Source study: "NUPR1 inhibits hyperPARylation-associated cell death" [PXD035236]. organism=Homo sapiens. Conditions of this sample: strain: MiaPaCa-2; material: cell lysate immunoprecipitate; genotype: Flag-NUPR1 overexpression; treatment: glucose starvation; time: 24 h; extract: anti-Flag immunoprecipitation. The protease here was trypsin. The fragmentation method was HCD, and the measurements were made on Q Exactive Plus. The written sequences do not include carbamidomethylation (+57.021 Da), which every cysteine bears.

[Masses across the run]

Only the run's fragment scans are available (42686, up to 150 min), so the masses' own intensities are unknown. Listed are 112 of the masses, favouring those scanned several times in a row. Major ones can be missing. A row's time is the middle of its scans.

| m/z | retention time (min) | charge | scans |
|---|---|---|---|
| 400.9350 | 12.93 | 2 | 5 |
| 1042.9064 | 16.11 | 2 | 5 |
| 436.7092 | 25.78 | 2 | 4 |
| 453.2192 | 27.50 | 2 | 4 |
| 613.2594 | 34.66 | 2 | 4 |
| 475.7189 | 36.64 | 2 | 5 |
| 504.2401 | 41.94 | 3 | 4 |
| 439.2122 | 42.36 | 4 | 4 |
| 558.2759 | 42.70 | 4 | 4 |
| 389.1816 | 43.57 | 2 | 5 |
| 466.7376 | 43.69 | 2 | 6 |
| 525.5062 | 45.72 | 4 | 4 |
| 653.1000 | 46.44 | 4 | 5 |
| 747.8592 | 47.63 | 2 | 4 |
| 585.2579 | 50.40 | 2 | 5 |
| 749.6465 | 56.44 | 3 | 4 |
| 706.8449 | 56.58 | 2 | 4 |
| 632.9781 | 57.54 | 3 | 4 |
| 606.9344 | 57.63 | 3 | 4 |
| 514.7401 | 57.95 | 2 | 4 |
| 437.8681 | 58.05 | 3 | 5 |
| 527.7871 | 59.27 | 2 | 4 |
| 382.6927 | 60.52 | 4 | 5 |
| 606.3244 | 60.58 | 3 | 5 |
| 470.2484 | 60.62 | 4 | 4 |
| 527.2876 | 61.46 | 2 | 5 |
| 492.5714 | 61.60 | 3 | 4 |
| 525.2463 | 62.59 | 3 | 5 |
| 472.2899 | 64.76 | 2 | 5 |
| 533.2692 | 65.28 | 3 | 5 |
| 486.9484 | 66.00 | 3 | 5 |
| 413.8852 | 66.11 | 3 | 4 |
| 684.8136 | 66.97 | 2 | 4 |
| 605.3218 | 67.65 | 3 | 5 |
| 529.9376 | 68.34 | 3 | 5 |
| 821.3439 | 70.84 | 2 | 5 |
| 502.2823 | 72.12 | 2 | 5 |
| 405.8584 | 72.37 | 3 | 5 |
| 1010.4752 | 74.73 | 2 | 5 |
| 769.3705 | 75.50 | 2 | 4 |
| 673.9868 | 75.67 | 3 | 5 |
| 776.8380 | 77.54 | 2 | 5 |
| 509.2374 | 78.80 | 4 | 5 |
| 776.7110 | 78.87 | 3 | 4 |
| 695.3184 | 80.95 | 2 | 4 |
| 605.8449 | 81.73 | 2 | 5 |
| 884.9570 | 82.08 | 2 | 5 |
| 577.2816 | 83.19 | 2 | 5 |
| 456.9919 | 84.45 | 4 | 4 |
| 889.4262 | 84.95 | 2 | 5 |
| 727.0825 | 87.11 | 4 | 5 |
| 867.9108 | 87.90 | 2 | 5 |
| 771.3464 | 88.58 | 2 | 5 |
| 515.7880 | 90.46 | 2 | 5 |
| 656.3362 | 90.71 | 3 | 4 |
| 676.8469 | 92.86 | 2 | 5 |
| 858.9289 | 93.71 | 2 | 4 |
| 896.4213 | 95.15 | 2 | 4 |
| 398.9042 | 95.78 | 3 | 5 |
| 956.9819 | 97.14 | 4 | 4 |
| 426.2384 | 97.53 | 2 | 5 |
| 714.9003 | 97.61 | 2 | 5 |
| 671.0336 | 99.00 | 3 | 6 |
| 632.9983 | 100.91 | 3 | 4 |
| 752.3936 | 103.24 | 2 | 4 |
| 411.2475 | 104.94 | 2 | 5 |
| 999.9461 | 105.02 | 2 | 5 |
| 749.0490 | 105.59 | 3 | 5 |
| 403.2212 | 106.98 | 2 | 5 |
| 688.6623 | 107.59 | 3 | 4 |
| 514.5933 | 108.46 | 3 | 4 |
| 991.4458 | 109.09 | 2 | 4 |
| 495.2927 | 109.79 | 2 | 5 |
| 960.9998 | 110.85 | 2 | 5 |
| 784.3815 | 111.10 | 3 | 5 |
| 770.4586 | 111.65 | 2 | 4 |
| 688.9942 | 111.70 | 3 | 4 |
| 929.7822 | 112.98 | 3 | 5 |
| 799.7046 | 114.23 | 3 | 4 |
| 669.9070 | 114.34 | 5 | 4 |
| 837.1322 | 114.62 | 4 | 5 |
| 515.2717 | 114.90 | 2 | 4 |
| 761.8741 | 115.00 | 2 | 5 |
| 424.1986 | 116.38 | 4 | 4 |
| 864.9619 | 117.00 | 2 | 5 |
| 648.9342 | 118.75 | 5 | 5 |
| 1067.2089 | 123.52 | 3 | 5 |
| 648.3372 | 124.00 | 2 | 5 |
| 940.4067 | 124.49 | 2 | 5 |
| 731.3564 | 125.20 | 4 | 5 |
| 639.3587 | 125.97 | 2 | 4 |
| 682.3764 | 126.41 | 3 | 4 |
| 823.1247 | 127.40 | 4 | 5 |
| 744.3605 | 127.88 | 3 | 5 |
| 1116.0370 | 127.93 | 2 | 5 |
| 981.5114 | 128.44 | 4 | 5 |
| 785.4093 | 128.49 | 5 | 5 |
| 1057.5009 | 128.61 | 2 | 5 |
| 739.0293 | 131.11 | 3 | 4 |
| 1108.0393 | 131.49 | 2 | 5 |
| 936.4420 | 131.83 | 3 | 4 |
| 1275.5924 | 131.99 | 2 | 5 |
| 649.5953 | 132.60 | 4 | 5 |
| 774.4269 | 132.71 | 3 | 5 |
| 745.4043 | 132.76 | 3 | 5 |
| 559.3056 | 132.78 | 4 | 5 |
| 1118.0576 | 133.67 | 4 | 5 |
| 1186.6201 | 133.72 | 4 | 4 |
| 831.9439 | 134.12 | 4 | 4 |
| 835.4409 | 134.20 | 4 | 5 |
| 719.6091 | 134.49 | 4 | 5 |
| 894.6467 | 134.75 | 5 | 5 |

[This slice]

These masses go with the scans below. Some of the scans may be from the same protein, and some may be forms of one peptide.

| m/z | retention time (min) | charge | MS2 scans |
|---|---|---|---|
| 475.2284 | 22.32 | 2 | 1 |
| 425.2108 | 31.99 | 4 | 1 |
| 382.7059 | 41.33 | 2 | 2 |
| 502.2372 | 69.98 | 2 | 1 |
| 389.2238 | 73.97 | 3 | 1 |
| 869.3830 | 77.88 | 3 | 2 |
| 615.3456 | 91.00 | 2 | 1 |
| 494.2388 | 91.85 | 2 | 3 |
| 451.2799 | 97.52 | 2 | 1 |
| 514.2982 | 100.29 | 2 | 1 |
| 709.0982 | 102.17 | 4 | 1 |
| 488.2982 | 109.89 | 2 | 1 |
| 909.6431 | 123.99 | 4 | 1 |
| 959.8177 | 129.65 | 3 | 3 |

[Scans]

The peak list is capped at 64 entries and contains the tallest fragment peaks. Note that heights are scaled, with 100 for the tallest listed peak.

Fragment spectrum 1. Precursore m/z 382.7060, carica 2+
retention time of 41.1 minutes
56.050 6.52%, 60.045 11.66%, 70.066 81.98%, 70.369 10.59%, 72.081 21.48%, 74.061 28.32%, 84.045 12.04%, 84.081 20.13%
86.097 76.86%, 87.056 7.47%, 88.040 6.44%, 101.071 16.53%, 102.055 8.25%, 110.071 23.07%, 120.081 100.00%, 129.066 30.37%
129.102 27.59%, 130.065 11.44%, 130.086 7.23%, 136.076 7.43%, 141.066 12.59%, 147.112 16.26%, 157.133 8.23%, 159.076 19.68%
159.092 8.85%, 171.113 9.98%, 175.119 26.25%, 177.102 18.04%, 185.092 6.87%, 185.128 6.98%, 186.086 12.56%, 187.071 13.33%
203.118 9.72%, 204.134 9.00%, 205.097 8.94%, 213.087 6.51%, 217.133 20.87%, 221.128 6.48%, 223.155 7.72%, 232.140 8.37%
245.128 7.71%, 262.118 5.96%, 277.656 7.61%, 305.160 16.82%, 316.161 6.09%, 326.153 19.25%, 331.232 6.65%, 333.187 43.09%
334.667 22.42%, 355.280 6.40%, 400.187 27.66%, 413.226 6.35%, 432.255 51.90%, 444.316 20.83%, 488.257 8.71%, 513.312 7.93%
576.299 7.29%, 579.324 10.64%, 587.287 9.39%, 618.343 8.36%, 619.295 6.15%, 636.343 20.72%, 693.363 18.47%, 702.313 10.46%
Shortlist:
* AGGFVTGR [99%]
Source protein: DNA-directed RNA polymerase I subunit RPA1 (POLR1A, O95602)
Interpreted peaks: 72.081 is Imm-V | 74.061 is Imm-T | 101.071 is a2 | 120.081 is Imm-F | 129.066 is b2 | 175.119 is y1 | 186.086 is b3 | 232.140 is y2 | 262.118 is internal GGF | 316.161 is y3-NH3 | 333.187 is y3 | 432.255 is y4 | 579.324 is y5 | 636.343 is y6 | 693.363 is y7

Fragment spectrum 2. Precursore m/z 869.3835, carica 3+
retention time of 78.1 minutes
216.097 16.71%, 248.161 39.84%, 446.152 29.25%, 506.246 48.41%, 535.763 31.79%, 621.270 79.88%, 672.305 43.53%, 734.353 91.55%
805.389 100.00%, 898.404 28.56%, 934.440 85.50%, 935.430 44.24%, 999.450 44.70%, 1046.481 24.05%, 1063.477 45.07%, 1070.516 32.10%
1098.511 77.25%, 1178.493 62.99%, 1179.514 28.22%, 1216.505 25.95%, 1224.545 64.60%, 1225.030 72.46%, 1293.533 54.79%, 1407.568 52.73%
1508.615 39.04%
Shortlist:
* ASN(deam)GNARPETVTNDDEEALDEETK [75%]
* ASNGN(deam)ARPETVTNDDEEALDEETK [10%]
Source protein: RNA-binding protein 25 (RBM25, P49756)
Interpreted peaks (best match): 216.097 is internal TN | 248.161 is y2 | 446.152 is internal TNDD | 506.246 is y4 | 621.270 is y5 | 672.305 is b7 | 734.353 is y6 | 805.389 is y7 | 898.404 is b9 | 934.440 is y8 | 999.450 is b10 | 1063.477 is y9 | 1070.516 is a11 | 1098.511 is b11 | 1178.493 is y10 | 1224.545 is y22^2+ | 1293.533 is y11 | 1407.568 is y12 | 1508.615 is y13

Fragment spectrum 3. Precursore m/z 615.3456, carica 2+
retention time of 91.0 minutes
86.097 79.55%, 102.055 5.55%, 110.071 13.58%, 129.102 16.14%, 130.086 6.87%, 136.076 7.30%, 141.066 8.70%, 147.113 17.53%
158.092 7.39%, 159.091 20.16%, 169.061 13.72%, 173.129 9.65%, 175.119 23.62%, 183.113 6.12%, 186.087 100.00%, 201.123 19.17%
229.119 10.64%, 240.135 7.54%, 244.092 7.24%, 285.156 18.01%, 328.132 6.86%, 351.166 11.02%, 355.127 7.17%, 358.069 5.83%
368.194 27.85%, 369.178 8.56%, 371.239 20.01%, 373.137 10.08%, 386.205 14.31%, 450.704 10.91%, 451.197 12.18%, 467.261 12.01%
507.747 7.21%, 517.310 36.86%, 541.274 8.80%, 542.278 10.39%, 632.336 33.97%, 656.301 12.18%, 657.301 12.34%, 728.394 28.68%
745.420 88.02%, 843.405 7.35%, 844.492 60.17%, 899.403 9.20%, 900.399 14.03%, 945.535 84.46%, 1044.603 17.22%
Shortlist:
* ANVTVLDTQIR [99%]
Source protein: Myoferlin (MYOF, Q9NZM1)
Interpreted peaks: 86.097 is Imm-L/I | 158.092 is a2 | 169.061 is b2-NH3 | 173.129 is internal VT-CO | 175.119 is y1 | 183.113 is internal VT-H2O | 186.087 is b2 | 201.123 is internal VT | 229.119 is internal LD | 285.156 is b3 | 368.194 is b4-H2O | 369.178 is b4-NH3 | 386.205 is b4 | 467.261 is b5-H2O | 517.310 is y4 | 632.336 is y5 | 728.394 is y6-NH3 | 745.420 is y6 | 844.492 is y7 | 945.535 is y8 | 1044.603 is y9

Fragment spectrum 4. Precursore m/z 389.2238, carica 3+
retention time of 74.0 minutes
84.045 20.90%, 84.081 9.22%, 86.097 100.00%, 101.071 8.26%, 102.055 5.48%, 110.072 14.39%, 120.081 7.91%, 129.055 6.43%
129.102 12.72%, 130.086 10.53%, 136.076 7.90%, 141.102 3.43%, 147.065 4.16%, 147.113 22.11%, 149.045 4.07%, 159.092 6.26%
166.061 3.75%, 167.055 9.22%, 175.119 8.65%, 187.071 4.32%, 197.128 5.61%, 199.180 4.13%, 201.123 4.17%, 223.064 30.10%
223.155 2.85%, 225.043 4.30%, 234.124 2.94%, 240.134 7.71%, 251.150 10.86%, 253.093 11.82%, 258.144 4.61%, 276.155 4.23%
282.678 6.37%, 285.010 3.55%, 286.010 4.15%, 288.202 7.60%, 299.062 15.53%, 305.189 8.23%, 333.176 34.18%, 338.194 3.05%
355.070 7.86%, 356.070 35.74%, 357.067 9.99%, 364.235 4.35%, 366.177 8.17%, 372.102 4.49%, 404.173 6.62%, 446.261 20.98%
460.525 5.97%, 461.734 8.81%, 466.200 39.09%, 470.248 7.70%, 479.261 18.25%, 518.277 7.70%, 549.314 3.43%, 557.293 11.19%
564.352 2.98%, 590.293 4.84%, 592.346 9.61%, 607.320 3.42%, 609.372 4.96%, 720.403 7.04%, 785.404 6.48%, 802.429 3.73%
Shortlist:
* LLHDLQIGEK [99%]
Source protein: RNA-binding protein 25 (RBM25, P49756)
Interpreted peaks: 84.045 is Imm-E-H2O | 84.081 is Imm-K-NH3 | 86.097 is Imm-L/I | 101.071 is Imm-Q | 102.055 is Imm-E | 110.072 is Imm-H | 129.102 is y1-H2O | 130.086 is y1-NH3 | 147.113 is y1 | 187.071 is internal GE | 199.180 is a2 | 223.155 is internal LH-CO | 240.134 is b4^2+ | 251.150 is internal LH | 253.093 is internal HD | 258.144 is y2-H2O | 276.155 is y2 | 333.176 is y3 | 364.235 is b3 | 366.177 is internal LHD | 446.261 is y4 | 461.734 is y8-NH3^2+ | 470.248 is y8^2+ | 479.261 is b4 | 518.277 is y9-NH3^2+ | 557.293 is y5-NH3 | 564.352 is a5 | 592.346 is b5 | 720.403 is b6 | 785.404 is y7-NH3 | 802.429 is y7

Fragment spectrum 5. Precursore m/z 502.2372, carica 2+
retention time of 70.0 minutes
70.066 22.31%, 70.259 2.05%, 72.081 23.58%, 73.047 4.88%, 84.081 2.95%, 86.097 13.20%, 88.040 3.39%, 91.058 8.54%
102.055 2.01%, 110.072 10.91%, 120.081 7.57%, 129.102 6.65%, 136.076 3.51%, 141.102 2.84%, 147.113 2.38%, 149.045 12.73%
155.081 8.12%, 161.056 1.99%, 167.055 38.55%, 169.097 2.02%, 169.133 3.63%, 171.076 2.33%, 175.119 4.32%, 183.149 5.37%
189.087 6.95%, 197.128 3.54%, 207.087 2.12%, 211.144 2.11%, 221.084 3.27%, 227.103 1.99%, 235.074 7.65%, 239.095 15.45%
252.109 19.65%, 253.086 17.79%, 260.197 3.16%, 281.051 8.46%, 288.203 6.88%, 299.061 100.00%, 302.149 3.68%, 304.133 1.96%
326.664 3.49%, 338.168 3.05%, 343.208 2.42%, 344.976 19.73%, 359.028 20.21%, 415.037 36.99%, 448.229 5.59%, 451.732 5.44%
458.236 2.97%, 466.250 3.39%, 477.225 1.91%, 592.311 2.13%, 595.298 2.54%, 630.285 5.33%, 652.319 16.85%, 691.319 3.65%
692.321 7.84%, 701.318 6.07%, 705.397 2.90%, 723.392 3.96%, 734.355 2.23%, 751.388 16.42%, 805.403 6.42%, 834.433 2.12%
Shortlist:
* HNPVFGVM(ox)S [99%]
Source protein: Actin-related protein 3 (ACTR3, P61158) (or a close relative)
Interpreted peaks: 70.066 is Imm-P | 72.081 is Imm-V | 88.040 is y1-H2O | 110.072 is Imm-H | 120.081 is Imm-F | 189.087 is y2-CH4SO | 235.074 is y2-H2O | 252.109 is b2 | 253.086 is y2 | 304.133 is internal GVM(ox) | 326.664 is b6^2+ | 448.229 is b4 | 458.236 is internal NPVF | 595.298 is b5 | 652.319 is b6 | 723.392 is a7 | 734.355 is b7-NH3 | 751.388 is b7

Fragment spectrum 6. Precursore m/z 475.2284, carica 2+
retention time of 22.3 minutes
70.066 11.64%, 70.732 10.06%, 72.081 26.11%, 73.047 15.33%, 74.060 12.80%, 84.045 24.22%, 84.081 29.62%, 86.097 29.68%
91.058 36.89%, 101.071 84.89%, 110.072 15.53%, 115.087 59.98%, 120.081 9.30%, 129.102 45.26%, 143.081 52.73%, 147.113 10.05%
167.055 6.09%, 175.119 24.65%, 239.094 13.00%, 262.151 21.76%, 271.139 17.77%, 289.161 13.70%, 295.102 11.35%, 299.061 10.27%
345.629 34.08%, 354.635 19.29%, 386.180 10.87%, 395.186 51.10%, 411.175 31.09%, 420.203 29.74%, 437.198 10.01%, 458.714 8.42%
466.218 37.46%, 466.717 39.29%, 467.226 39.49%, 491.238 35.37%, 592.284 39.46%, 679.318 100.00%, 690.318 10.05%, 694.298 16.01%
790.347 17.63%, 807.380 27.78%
Shortlist:
* AAQSTAMNR [99%]
Source protein: Vesicle-fusing ATPase (NSF, P46459)
Interpreted peaks: 74.060 is Imm-T | 84.045 is Imm-Q-NH3 | 101.071 is Imm-Q | 115.087 is a2 | 143.081 is b2 | 175.119 is y1 | 271.139 is b3 | 289.161 is y2 | 395.186 is y7-H2O^2+ | 420.203 is y3 | 466.717 is p-NH3^2+ | 491.238 is y4 | 592.284 is y5 | 679.318 is y6 | 790.347 is y7-NH3 | 807.380 is y7

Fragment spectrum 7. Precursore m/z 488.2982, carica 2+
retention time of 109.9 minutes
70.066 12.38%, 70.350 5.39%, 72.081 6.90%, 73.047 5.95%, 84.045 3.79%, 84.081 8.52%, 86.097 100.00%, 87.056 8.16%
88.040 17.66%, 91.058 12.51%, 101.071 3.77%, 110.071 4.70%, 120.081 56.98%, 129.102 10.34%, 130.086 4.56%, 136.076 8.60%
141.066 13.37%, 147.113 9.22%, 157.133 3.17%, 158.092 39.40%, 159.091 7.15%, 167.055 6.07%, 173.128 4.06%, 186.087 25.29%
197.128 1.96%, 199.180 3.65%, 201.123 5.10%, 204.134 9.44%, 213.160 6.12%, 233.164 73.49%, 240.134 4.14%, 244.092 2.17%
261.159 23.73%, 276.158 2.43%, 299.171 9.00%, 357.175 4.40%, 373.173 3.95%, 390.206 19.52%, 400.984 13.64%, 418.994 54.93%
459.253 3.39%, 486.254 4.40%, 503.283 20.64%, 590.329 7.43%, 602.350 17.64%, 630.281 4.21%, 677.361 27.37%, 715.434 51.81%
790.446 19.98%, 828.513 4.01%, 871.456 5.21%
Shortlist:
* FILVLNEK [99%]
Source protein: DNA repair protein XRCC4 (XRCC4, Q13426)
Interpreted peaks: 72.081 is Imm-V | 84.045 is Imm-E-H2O | 84.081 is Imm-K-NH3 | 86.097 is Imm-L/I | 87.056 is Imm-N | 120.081 is Imm-F | 129.102 is y1-H2O | 130.086 is y1-NH3 | 147.113 is y1 | 213.160 is internal LV | 233.164 is a2 | 244.092 is internal NE | 261.159 is b2 | 276.158 is y2 | 357.175 is internal LNE | 373.173 is y3-NH3 | 486.254 is y4-NH3 | 503.283 is y4 | 602.350 is y5 | 715.434 is y6 | 828.513 is y7
Probable second peptide in the scan: NALSSLWGK [z=2] - 186.087 is b2 | 204.134 is y2 | 299.171 is b3 | 590.329 is y5 | 677.361 is y6 | 790.446 is y7

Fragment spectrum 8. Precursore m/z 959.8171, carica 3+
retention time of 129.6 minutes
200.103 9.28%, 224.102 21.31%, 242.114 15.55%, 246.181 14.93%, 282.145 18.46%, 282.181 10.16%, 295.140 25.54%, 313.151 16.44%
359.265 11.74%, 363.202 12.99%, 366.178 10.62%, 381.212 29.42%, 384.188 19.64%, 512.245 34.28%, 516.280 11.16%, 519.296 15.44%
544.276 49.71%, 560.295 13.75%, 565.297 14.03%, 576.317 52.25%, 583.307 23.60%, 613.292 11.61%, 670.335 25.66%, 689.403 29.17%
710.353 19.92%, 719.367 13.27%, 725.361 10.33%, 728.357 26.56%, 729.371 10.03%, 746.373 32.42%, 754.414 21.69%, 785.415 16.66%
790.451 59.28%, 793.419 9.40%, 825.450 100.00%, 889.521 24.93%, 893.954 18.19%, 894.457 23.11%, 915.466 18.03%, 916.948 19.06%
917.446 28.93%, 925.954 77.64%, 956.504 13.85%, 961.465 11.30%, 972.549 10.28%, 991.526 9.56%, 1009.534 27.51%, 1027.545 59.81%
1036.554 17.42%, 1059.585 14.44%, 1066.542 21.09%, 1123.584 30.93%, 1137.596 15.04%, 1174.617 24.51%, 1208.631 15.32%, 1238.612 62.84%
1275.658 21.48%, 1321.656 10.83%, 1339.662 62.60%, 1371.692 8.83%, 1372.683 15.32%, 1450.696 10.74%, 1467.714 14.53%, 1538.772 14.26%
Shortlist:
* TTPPSVYPLAPGSAAQTN(deam)SM(ox)VTLGCLVK [99%]
Interpreted peaks: 200.103 is internal AQ | 224.102 is internal PGS-H2O | 242.114 is internal PGS | 246.181 is y2 | 282.145 is b3-H2O | 282.181 is internal PLA | 313.151 is internal APGS | 359.265 is y3 | 381.212 is internal PPSV | 384.188 is internal PGSAA | 512.245 is internal PGSAAQ | 519.296 is y4 | 544.276 is internal PPSVY | 565.297 is b6-H2O | 576.317 is y5 | 583.307 is b6 | 670.335 is y12^2+ | 689.403 is y6 | 725.361 is y13-H2O^2+ | 728.357 is b7-H2O | 746.373 is b7 | 790.451 is y7 | 889.521 is y8 | 893.954 is y18-CH4SO^2+ | 894.457 is y18-CH4SO^2+ 13C | 916.948 is y18-H2O^2+ | 917.446 is y18-NH3^2+ | 925.954 is y18^2+ | 956.504 is b9 | 961.465 is y19^2+ | 972.549 is y9-CH4SO | 1009.534 is b10-H2O | 1027.545 is b10 | 1036.554 is y9 | 1059.585 is y10-CH4SO | 1066.542 is y21^2+ | 1123.584 is y10 | 1174.617 is y11-CH4SO | 1238.612 is y11 | 1275.658 is y12-CH4SO | 1339.662 is y12 | 1450.696 is y13-NH3 | 1467.714 is y13 | 1538.772 is b16

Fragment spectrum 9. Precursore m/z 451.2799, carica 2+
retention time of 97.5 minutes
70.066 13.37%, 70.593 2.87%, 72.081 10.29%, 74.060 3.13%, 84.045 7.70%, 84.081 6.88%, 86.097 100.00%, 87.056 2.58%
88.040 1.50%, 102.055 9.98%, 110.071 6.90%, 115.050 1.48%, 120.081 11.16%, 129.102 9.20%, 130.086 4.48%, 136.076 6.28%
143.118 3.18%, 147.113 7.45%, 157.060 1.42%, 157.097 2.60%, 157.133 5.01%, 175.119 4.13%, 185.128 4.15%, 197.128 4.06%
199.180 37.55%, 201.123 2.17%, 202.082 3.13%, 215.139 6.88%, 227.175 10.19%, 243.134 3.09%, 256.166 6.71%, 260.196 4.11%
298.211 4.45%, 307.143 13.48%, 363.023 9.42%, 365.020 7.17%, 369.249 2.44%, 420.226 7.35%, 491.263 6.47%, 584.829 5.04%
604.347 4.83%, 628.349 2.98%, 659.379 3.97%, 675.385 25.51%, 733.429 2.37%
Shortlist:
* LIALAICK [99%]
Source protein: THO complex subunit 2 (THOC2, Q8NI27)
Interpreted peaks: 84.081 is Imm-K-NH3 | 86.097 is Imm-L/I | 129.102 is y1-H2O | 130.086 is y1-NH3 | 147.113 is y1 | 157.133 is internal IA-CO | 185.128 is internal IA | 199.180 is a2 | 227.175 is b2 | 256.166 is internal ALA | 298.211 is b3 | 307.143 is y2 | 369.249 is internal IALA | 420.226 is y3 | 491.263 is y4 | 604.347 is y5 | 675.385 is y6

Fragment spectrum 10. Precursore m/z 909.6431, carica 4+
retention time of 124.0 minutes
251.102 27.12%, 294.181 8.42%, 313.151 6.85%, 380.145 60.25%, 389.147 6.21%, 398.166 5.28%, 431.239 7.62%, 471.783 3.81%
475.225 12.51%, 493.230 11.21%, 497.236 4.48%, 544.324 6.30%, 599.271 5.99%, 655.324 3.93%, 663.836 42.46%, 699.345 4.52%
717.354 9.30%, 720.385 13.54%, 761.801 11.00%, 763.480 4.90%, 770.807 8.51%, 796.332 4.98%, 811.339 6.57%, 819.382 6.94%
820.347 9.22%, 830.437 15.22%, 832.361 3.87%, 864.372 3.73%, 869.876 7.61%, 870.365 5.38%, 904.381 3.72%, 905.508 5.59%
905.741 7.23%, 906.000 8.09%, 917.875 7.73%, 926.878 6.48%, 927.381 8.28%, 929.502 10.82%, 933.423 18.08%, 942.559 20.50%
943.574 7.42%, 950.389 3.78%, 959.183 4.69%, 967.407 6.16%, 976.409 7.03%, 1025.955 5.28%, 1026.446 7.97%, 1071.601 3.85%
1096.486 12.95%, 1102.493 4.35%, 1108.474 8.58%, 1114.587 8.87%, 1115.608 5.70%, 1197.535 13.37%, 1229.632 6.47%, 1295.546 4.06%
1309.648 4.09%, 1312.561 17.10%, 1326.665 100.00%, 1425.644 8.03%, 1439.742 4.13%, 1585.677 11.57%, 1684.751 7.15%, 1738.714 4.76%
Shortlist:
* SPQPPVEEEDEHFDDTVVCLDTYNCDLHFK [90%]
Source protein: Heterogeneous nuclear ribonucleoprotein U (HNRNPU, Q00839)
Interpreted peaks: 294.181 is y2 | 313.151 is b3 | 380.145 is internal DTY | 389.147 is internal CLD | 431.239 is y3 | 493.230 is internal LDTY | 544.324 is y4 | 599.271 is y9^2+ | 717.354 is b7-H2O | 819.382 is y6 | 917.875 is b16-H2O^2+ | 926.878 is b16^2+ | 927.381 is b16^2+ 13C | 933.423 is y7 | 967.407 is b17-H2O^2+ | 976.409 is b17^2+ | 1025.955 is b18^2+ | 1096.486 is y8 | 1108.474 is b10 | 1197.535 is y9 | 1295.546 is y10-NH3 | 1312.561 is y10 | 1425.644 is y11 | 1585.677 is y12 | 1684.751 is y13

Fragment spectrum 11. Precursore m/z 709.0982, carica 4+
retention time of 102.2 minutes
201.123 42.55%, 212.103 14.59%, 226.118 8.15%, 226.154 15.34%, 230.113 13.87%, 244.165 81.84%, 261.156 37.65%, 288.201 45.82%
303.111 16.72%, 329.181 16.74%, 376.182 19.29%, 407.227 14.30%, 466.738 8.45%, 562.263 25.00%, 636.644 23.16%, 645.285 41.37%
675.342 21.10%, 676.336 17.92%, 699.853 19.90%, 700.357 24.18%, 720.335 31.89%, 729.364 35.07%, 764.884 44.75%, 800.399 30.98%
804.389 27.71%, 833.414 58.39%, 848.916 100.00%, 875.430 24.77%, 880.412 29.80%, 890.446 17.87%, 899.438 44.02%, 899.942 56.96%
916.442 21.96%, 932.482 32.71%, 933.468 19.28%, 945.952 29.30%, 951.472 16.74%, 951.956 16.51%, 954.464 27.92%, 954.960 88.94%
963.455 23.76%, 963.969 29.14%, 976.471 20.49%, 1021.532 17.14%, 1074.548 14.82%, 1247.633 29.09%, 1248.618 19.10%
Shortlist:
* KEGGQYGLVAACAAGGQGHAMIVEAYPK [90%]
Source protein: Trifunctional enzyme subunit beta, mitochondrial (HADHB, P55084)
Interpreted peaks: 226.154 is y2-H2O | 244.165 is y2 | 303.111 is internal AAC | 407.227 is y3 | 466.738 is b9^2+ | 720.335 is b7 | 729.364 is y14^2+ | 764.884 is y15^2+ | 800.399 is y16^2+ | 833.414 is b8 | 880.412 is y17^2+ | 932.482 is b9 | 933.468 is y8-NH3 | 951.472 is y19^2+ | 1021.532 is y9 | 1074.548 is b11

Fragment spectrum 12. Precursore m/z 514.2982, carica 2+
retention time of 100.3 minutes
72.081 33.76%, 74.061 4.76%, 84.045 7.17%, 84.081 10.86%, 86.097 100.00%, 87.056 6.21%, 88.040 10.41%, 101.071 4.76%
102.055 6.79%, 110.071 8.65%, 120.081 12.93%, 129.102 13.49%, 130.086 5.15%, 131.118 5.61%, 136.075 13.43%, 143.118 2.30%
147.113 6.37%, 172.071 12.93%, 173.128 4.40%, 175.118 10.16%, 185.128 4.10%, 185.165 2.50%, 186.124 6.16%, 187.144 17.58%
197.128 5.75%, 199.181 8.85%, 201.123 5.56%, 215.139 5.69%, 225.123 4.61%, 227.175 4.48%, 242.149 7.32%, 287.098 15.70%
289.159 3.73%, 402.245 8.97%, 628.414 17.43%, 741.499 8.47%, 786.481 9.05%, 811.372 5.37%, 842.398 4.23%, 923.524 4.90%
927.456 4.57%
Shortlist:
* NGDILLLNR [99%]
Source protein: DNA-directed RNA polymerase I subunit RPA1 (POLR1A, O95602)
Interpreted peaks: 86.097 is Imm-L/I | 87.056 is a1 | 88.040 is Imm-D | 172.071 is b2 | 175.118 is y1 | 199.181 is internal IL-CO | 227.175 is internal IL | 287.098 is b3 | 289.159 is y2 | 402.245 is y3 | 628.414 is y5 | 741.499 is y6

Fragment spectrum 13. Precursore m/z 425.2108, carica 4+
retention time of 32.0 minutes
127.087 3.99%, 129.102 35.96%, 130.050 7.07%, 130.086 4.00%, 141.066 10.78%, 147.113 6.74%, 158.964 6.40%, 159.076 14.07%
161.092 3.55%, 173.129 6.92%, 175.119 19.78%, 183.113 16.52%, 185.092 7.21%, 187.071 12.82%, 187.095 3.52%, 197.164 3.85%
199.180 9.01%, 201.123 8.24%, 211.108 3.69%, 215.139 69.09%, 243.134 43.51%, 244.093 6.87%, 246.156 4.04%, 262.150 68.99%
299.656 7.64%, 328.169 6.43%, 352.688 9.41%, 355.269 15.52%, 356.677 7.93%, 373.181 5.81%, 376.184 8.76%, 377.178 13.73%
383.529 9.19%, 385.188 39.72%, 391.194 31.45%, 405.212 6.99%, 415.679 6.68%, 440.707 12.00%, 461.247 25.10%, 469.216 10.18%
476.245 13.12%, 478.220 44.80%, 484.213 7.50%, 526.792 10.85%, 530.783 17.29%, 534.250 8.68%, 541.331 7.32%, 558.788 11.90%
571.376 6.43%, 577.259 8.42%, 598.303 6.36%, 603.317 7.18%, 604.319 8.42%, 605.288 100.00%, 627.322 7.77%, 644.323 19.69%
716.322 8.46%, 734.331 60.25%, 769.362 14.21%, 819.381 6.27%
Shortlist:
* SKDLAEVGEGGGHSQAR [99%]
Source protein: 182 kDa tankyrase-1-binding protein (TNKS1BP1, Q9C0C2)
Interpreted peaks: 175.119 is y1 | 244.093 is internal GEG | 246.156 is y2 | 299.656 is y5^2+ | 328.169 is y6^2+ | 356.677 is y7^2+ | 376.184 is y8-H2O^2+ | 385.188 is y8^2+ | 440.707 is y9-H2O^2+ | 461.247 is y4 | 469.216 is y10-H2O^2+ | 478.220 is y10^2+ | 598.303 is y5 | 644.323 is b6 | 769.362 is y8

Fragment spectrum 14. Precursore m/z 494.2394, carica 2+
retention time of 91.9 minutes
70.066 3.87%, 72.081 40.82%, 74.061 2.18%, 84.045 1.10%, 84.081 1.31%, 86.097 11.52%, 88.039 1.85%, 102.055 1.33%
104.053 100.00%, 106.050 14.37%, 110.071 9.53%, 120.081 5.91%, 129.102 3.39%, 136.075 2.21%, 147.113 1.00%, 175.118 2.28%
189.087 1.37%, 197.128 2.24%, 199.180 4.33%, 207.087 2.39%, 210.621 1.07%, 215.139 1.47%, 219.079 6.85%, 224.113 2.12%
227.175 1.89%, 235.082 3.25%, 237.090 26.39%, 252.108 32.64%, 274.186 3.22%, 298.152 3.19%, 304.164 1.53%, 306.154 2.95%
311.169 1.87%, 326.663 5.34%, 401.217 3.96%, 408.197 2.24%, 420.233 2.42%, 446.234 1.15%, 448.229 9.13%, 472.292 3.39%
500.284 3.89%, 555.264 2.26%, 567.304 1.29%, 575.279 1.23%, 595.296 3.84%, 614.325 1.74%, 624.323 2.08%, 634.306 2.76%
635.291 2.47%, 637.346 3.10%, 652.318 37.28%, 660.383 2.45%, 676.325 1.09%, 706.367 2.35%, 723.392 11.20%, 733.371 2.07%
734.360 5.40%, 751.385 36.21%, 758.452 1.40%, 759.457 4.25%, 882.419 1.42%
Relative to scan 5, the neutral mass is about 16.00 Da lighter. The peaks in common include scan 5's b2, b4, b5, b6, b6^2+ and b7. Moved by the same mass: that scan's y2 to 237.090.
Shortlist:
* HNPVFGVMS [99%]
Source protein: Actin-related protein 3 (ACTR3, P61158) (or a close relative)
Interpreted peaks: 70.066 is Imm-P | 72.081 is Imm-V | 88.039 is y1-H2O | 104.053 is Imm-M | 106.050 is y1 | 110.071 is Imm-H | 120.081 is Imm-F | 197.128 is internal PV | 219.079 is y2-H2O | 224.113 is a2 | 235.082 is b2-NH3 | 237.090 is y2 | 252.108 is b2 | 298.152 is b5^2+ | 304.164 is internal VFG | 311.169 is internal NPV | 326.663 is b6^2+ | 401.217 is internal PVFG | 420.233 is a4 | 448.229 is b4 | 500.284 is internal PVFGV | 567.304 is a5 | 595.296 is b5 | 624.323 is a6 | 634.306 is b6-H2O | 635.291 is b6-NH3 | 652.318 is b6 | 723.392 is a7 | 733.371 is b7-H2O | 734.360 is b7-NH3 | 751.385 is b7 | 882.419 is b8

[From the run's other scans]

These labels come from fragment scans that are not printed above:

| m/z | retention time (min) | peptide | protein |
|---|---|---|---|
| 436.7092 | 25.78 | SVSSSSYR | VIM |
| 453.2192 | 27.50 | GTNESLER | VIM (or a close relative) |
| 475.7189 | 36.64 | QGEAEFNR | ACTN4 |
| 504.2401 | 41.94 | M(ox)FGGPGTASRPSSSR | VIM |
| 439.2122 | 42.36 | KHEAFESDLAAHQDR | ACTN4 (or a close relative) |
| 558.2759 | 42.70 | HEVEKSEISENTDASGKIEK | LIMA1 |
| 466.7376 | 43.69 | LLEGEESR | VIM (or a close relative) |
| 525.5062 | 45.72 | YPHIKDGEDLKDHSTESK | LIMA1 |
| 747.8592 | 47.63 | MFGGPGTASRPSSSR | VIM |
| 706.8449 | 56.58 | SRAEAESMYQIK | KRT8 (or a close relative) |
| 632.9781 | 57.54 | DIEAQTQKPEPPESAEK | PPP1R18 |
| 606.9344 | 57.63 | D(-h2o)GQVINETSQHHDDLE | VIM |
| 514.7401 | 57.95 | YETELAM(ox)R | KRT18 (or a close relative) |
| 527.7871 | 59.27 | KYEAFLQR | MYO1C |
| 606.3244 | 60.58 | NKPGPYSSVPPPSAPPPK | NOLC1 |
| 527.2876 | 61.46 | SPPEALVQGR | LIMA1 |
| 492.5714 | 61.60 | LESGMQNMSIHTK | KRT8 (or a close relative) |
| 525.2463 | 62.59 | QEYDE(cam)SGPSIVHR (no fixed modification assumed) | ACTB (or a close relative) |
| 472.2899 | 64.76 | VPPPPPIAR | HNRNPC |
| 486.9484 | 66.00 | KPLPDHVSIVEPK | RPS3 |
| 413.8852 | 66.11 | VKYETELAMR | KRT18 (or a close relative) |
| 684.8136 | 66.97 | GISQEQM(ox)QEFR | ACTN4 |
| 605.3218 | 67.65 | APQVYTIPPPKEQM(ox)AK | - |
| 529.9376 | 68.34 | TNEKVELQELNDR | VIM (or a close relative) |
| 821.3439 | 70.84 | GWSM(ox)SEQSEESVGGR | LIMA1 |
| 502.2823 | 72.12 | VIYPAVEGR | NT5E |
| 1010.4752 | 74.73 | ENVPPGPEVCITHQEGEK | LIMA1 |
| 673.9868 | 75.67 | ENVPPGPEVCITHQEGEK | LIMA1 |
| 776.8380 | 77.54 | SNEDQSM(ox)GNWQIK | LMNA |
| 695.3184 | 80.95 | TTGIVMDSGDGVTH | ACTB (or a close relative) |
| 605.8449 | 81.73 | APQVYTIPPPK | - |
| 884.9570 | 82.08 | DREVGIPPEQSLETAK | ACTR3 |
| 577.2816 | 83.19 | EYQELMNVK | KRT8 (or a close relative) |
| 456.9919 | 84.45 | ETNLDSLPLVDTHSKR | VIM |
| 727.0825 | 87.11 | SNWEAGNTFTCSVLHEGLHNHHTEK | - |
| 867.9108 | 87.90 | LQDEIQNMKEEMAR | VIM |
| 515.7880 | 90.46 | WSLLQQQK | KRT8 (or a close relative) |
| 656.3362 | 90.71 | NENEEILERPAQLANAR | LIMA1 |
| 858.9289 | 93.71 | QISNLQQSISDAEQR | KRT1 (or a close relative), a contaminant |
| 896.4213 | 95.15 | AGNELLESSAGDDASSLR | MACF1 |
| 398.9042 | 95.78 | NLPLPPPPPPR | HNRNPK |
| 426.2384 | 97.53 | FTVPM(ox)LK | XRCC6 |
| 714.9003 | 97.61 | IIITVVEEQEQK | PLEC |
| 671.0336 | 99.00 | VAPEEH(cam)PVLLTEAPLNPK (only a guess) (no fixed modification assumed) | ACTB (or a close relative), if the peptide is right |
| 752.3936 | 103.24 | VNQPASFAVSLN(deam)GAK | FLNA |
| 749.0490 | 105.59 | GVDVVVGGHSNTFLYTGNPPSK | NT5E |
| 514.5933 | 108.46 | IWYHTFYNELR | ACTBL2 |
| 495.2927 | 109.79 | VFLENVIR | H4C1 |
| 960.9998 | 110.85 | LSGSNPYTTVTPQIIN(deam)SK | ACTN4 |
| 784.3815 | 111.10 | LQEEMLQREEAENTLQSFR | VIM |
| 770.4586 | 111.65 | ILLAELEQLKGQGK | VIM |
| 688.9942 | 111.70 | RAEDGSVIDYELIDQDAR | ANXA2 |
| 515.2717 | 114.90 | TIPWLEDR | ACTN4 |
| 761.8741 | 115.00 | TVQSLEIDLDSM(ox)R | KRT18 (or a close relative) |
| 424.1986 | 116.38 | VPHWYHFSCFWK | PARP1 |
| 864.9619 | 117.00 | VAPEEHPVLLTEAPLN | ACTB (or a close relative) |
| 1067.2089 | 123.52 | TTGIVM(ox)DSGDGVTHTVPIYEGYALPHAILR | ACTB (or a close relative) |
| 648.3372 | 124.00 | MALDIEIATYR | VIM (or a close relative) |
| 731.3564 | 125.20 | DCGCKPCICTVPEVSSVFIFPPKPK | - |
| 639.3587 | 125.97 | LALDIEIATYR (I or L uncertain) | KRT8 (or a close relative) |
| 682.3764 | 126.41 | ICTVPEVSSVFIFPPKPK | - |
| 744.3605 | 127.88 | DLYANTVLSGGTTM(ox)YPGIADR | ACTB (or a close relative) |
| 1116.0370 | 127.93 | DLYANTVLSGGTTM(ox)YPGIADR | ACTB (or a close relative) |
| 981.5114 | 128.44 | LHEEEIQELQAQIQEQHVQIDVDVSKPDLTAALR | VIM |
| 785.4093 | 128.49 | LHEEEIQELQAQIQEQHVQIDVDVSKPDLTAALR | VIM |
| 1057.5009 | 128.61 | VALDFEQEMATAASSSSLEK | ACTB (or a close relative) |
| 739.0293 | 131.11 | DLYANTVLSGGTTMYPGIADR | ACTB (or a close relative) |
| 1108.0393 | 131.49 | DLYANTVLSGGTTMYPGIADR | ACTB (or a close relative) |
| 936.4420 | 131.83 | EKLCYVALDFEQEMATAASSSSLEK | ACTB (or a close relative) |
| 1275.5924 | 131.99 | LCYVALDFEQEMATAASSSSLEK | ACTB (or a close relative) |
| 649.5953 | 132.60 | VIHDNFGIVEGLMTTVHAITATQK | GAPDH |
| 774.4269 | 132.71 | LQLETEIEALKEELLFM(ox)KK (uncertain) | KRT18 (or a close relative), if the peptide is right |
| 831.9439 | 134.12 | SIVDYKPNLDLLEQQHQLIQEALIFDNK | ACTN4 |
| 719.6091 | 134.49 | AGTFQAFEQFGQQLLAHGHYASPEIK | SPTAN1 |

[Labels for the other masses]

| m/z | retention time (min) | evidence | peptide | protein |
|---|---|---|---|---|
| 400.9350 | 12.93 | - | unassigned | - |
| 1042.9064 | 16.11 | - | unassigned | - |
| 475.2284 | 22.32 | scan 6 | AAQSTAMNR | NSF |
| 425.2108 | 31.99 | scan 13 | SKDLAEVGEGGGHSQAR | TNKS1BP1 |
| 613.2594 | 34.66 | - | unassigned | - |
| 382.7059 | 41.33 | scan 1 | AGGFVTGR | POLR1A |
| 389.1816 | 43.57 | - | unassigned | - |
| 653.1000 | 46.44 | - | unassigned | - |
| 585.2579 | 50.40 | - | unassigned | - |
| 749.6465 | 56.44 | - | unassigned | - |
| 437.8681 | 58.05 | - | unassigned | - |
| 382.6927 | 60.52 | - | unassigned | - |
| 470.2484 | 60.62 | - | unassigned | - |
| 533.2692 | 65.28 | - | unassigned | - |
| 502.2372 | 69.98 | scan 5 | HNPVFGVM(ox)S | ACTR3 (or a close relative) |
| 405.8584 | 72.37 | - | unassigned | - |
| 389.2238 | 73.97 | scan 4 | LLHDLQIGEK | RBM25 |
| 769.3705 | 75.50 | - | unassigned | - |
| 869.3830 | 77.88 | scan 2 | ASN(deam)GNARPETVTNDDEEALDEETK (site uncertain) | RBM25 |
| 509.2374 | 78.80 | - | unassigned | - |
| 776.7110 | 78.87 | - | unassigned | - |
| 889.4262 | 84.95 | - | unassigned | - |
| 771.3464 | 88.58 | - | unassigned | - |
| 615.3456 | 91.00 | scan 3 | ANVTVLDTQIR | MYOF |
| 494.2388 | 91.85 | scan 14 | HNPVFGVMS | ACTR3 (or a close relative) |
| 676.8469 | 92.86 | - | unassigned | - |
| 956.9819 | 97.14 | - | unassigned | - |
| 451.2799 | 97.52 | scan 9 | LIALAICK | THOC2 |
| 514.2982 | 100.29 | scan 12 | NGDILLLNR | POLR1A |
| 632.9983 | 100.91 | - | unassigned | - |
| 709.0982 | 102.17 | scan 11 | KEGGQYGLVAACAAGGQGHAMIVEAYPK | HADHB |
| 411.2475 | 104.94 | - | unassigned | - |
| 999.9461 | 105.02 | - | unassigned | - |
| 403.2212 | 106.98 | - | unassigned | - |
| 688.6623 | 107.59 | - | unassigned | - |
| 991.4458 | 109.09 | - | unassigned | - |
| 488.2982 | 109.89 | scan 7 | FILVLNEK | XRCC4 |
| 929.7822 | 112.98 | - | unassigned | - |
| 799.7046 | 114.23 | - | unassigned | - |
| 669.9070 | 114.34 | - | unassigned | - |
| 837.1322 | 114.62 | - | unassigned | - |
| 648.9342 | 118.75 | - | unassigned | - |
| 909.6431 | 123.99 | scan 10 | SPQPPVEEEDEHFDDTVVCLDTYNCDLHFK | HNRNPU |
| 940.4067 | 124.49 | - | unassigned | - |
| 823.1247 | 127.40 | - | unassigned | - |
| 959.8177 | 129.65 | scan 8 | TTPPSVYPLAPGSAAQTN(deam)SM(ox)VTLGCLVK | - |
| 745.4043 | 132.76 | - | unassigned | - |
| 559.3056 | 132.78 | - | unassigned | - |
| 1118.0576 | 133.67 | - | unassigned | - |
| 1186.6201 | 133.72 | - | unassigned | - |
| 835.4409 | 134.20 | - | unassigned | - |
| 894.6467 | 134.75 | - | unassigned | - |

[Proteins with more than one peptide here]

- Scans 1 and 12: 2 peptides of DNA-directed RNA polymerase I subunit RPA1 (POLR1A, O95602). These scans cover residues 544-552 and 947-954 of its 1720 residues.
- Scans 2 and 4: 2 peptides of RNA-binding protein 25 (RBM25, P49756). These scans cover residues 146-155 and 178-201 of its 843 residues.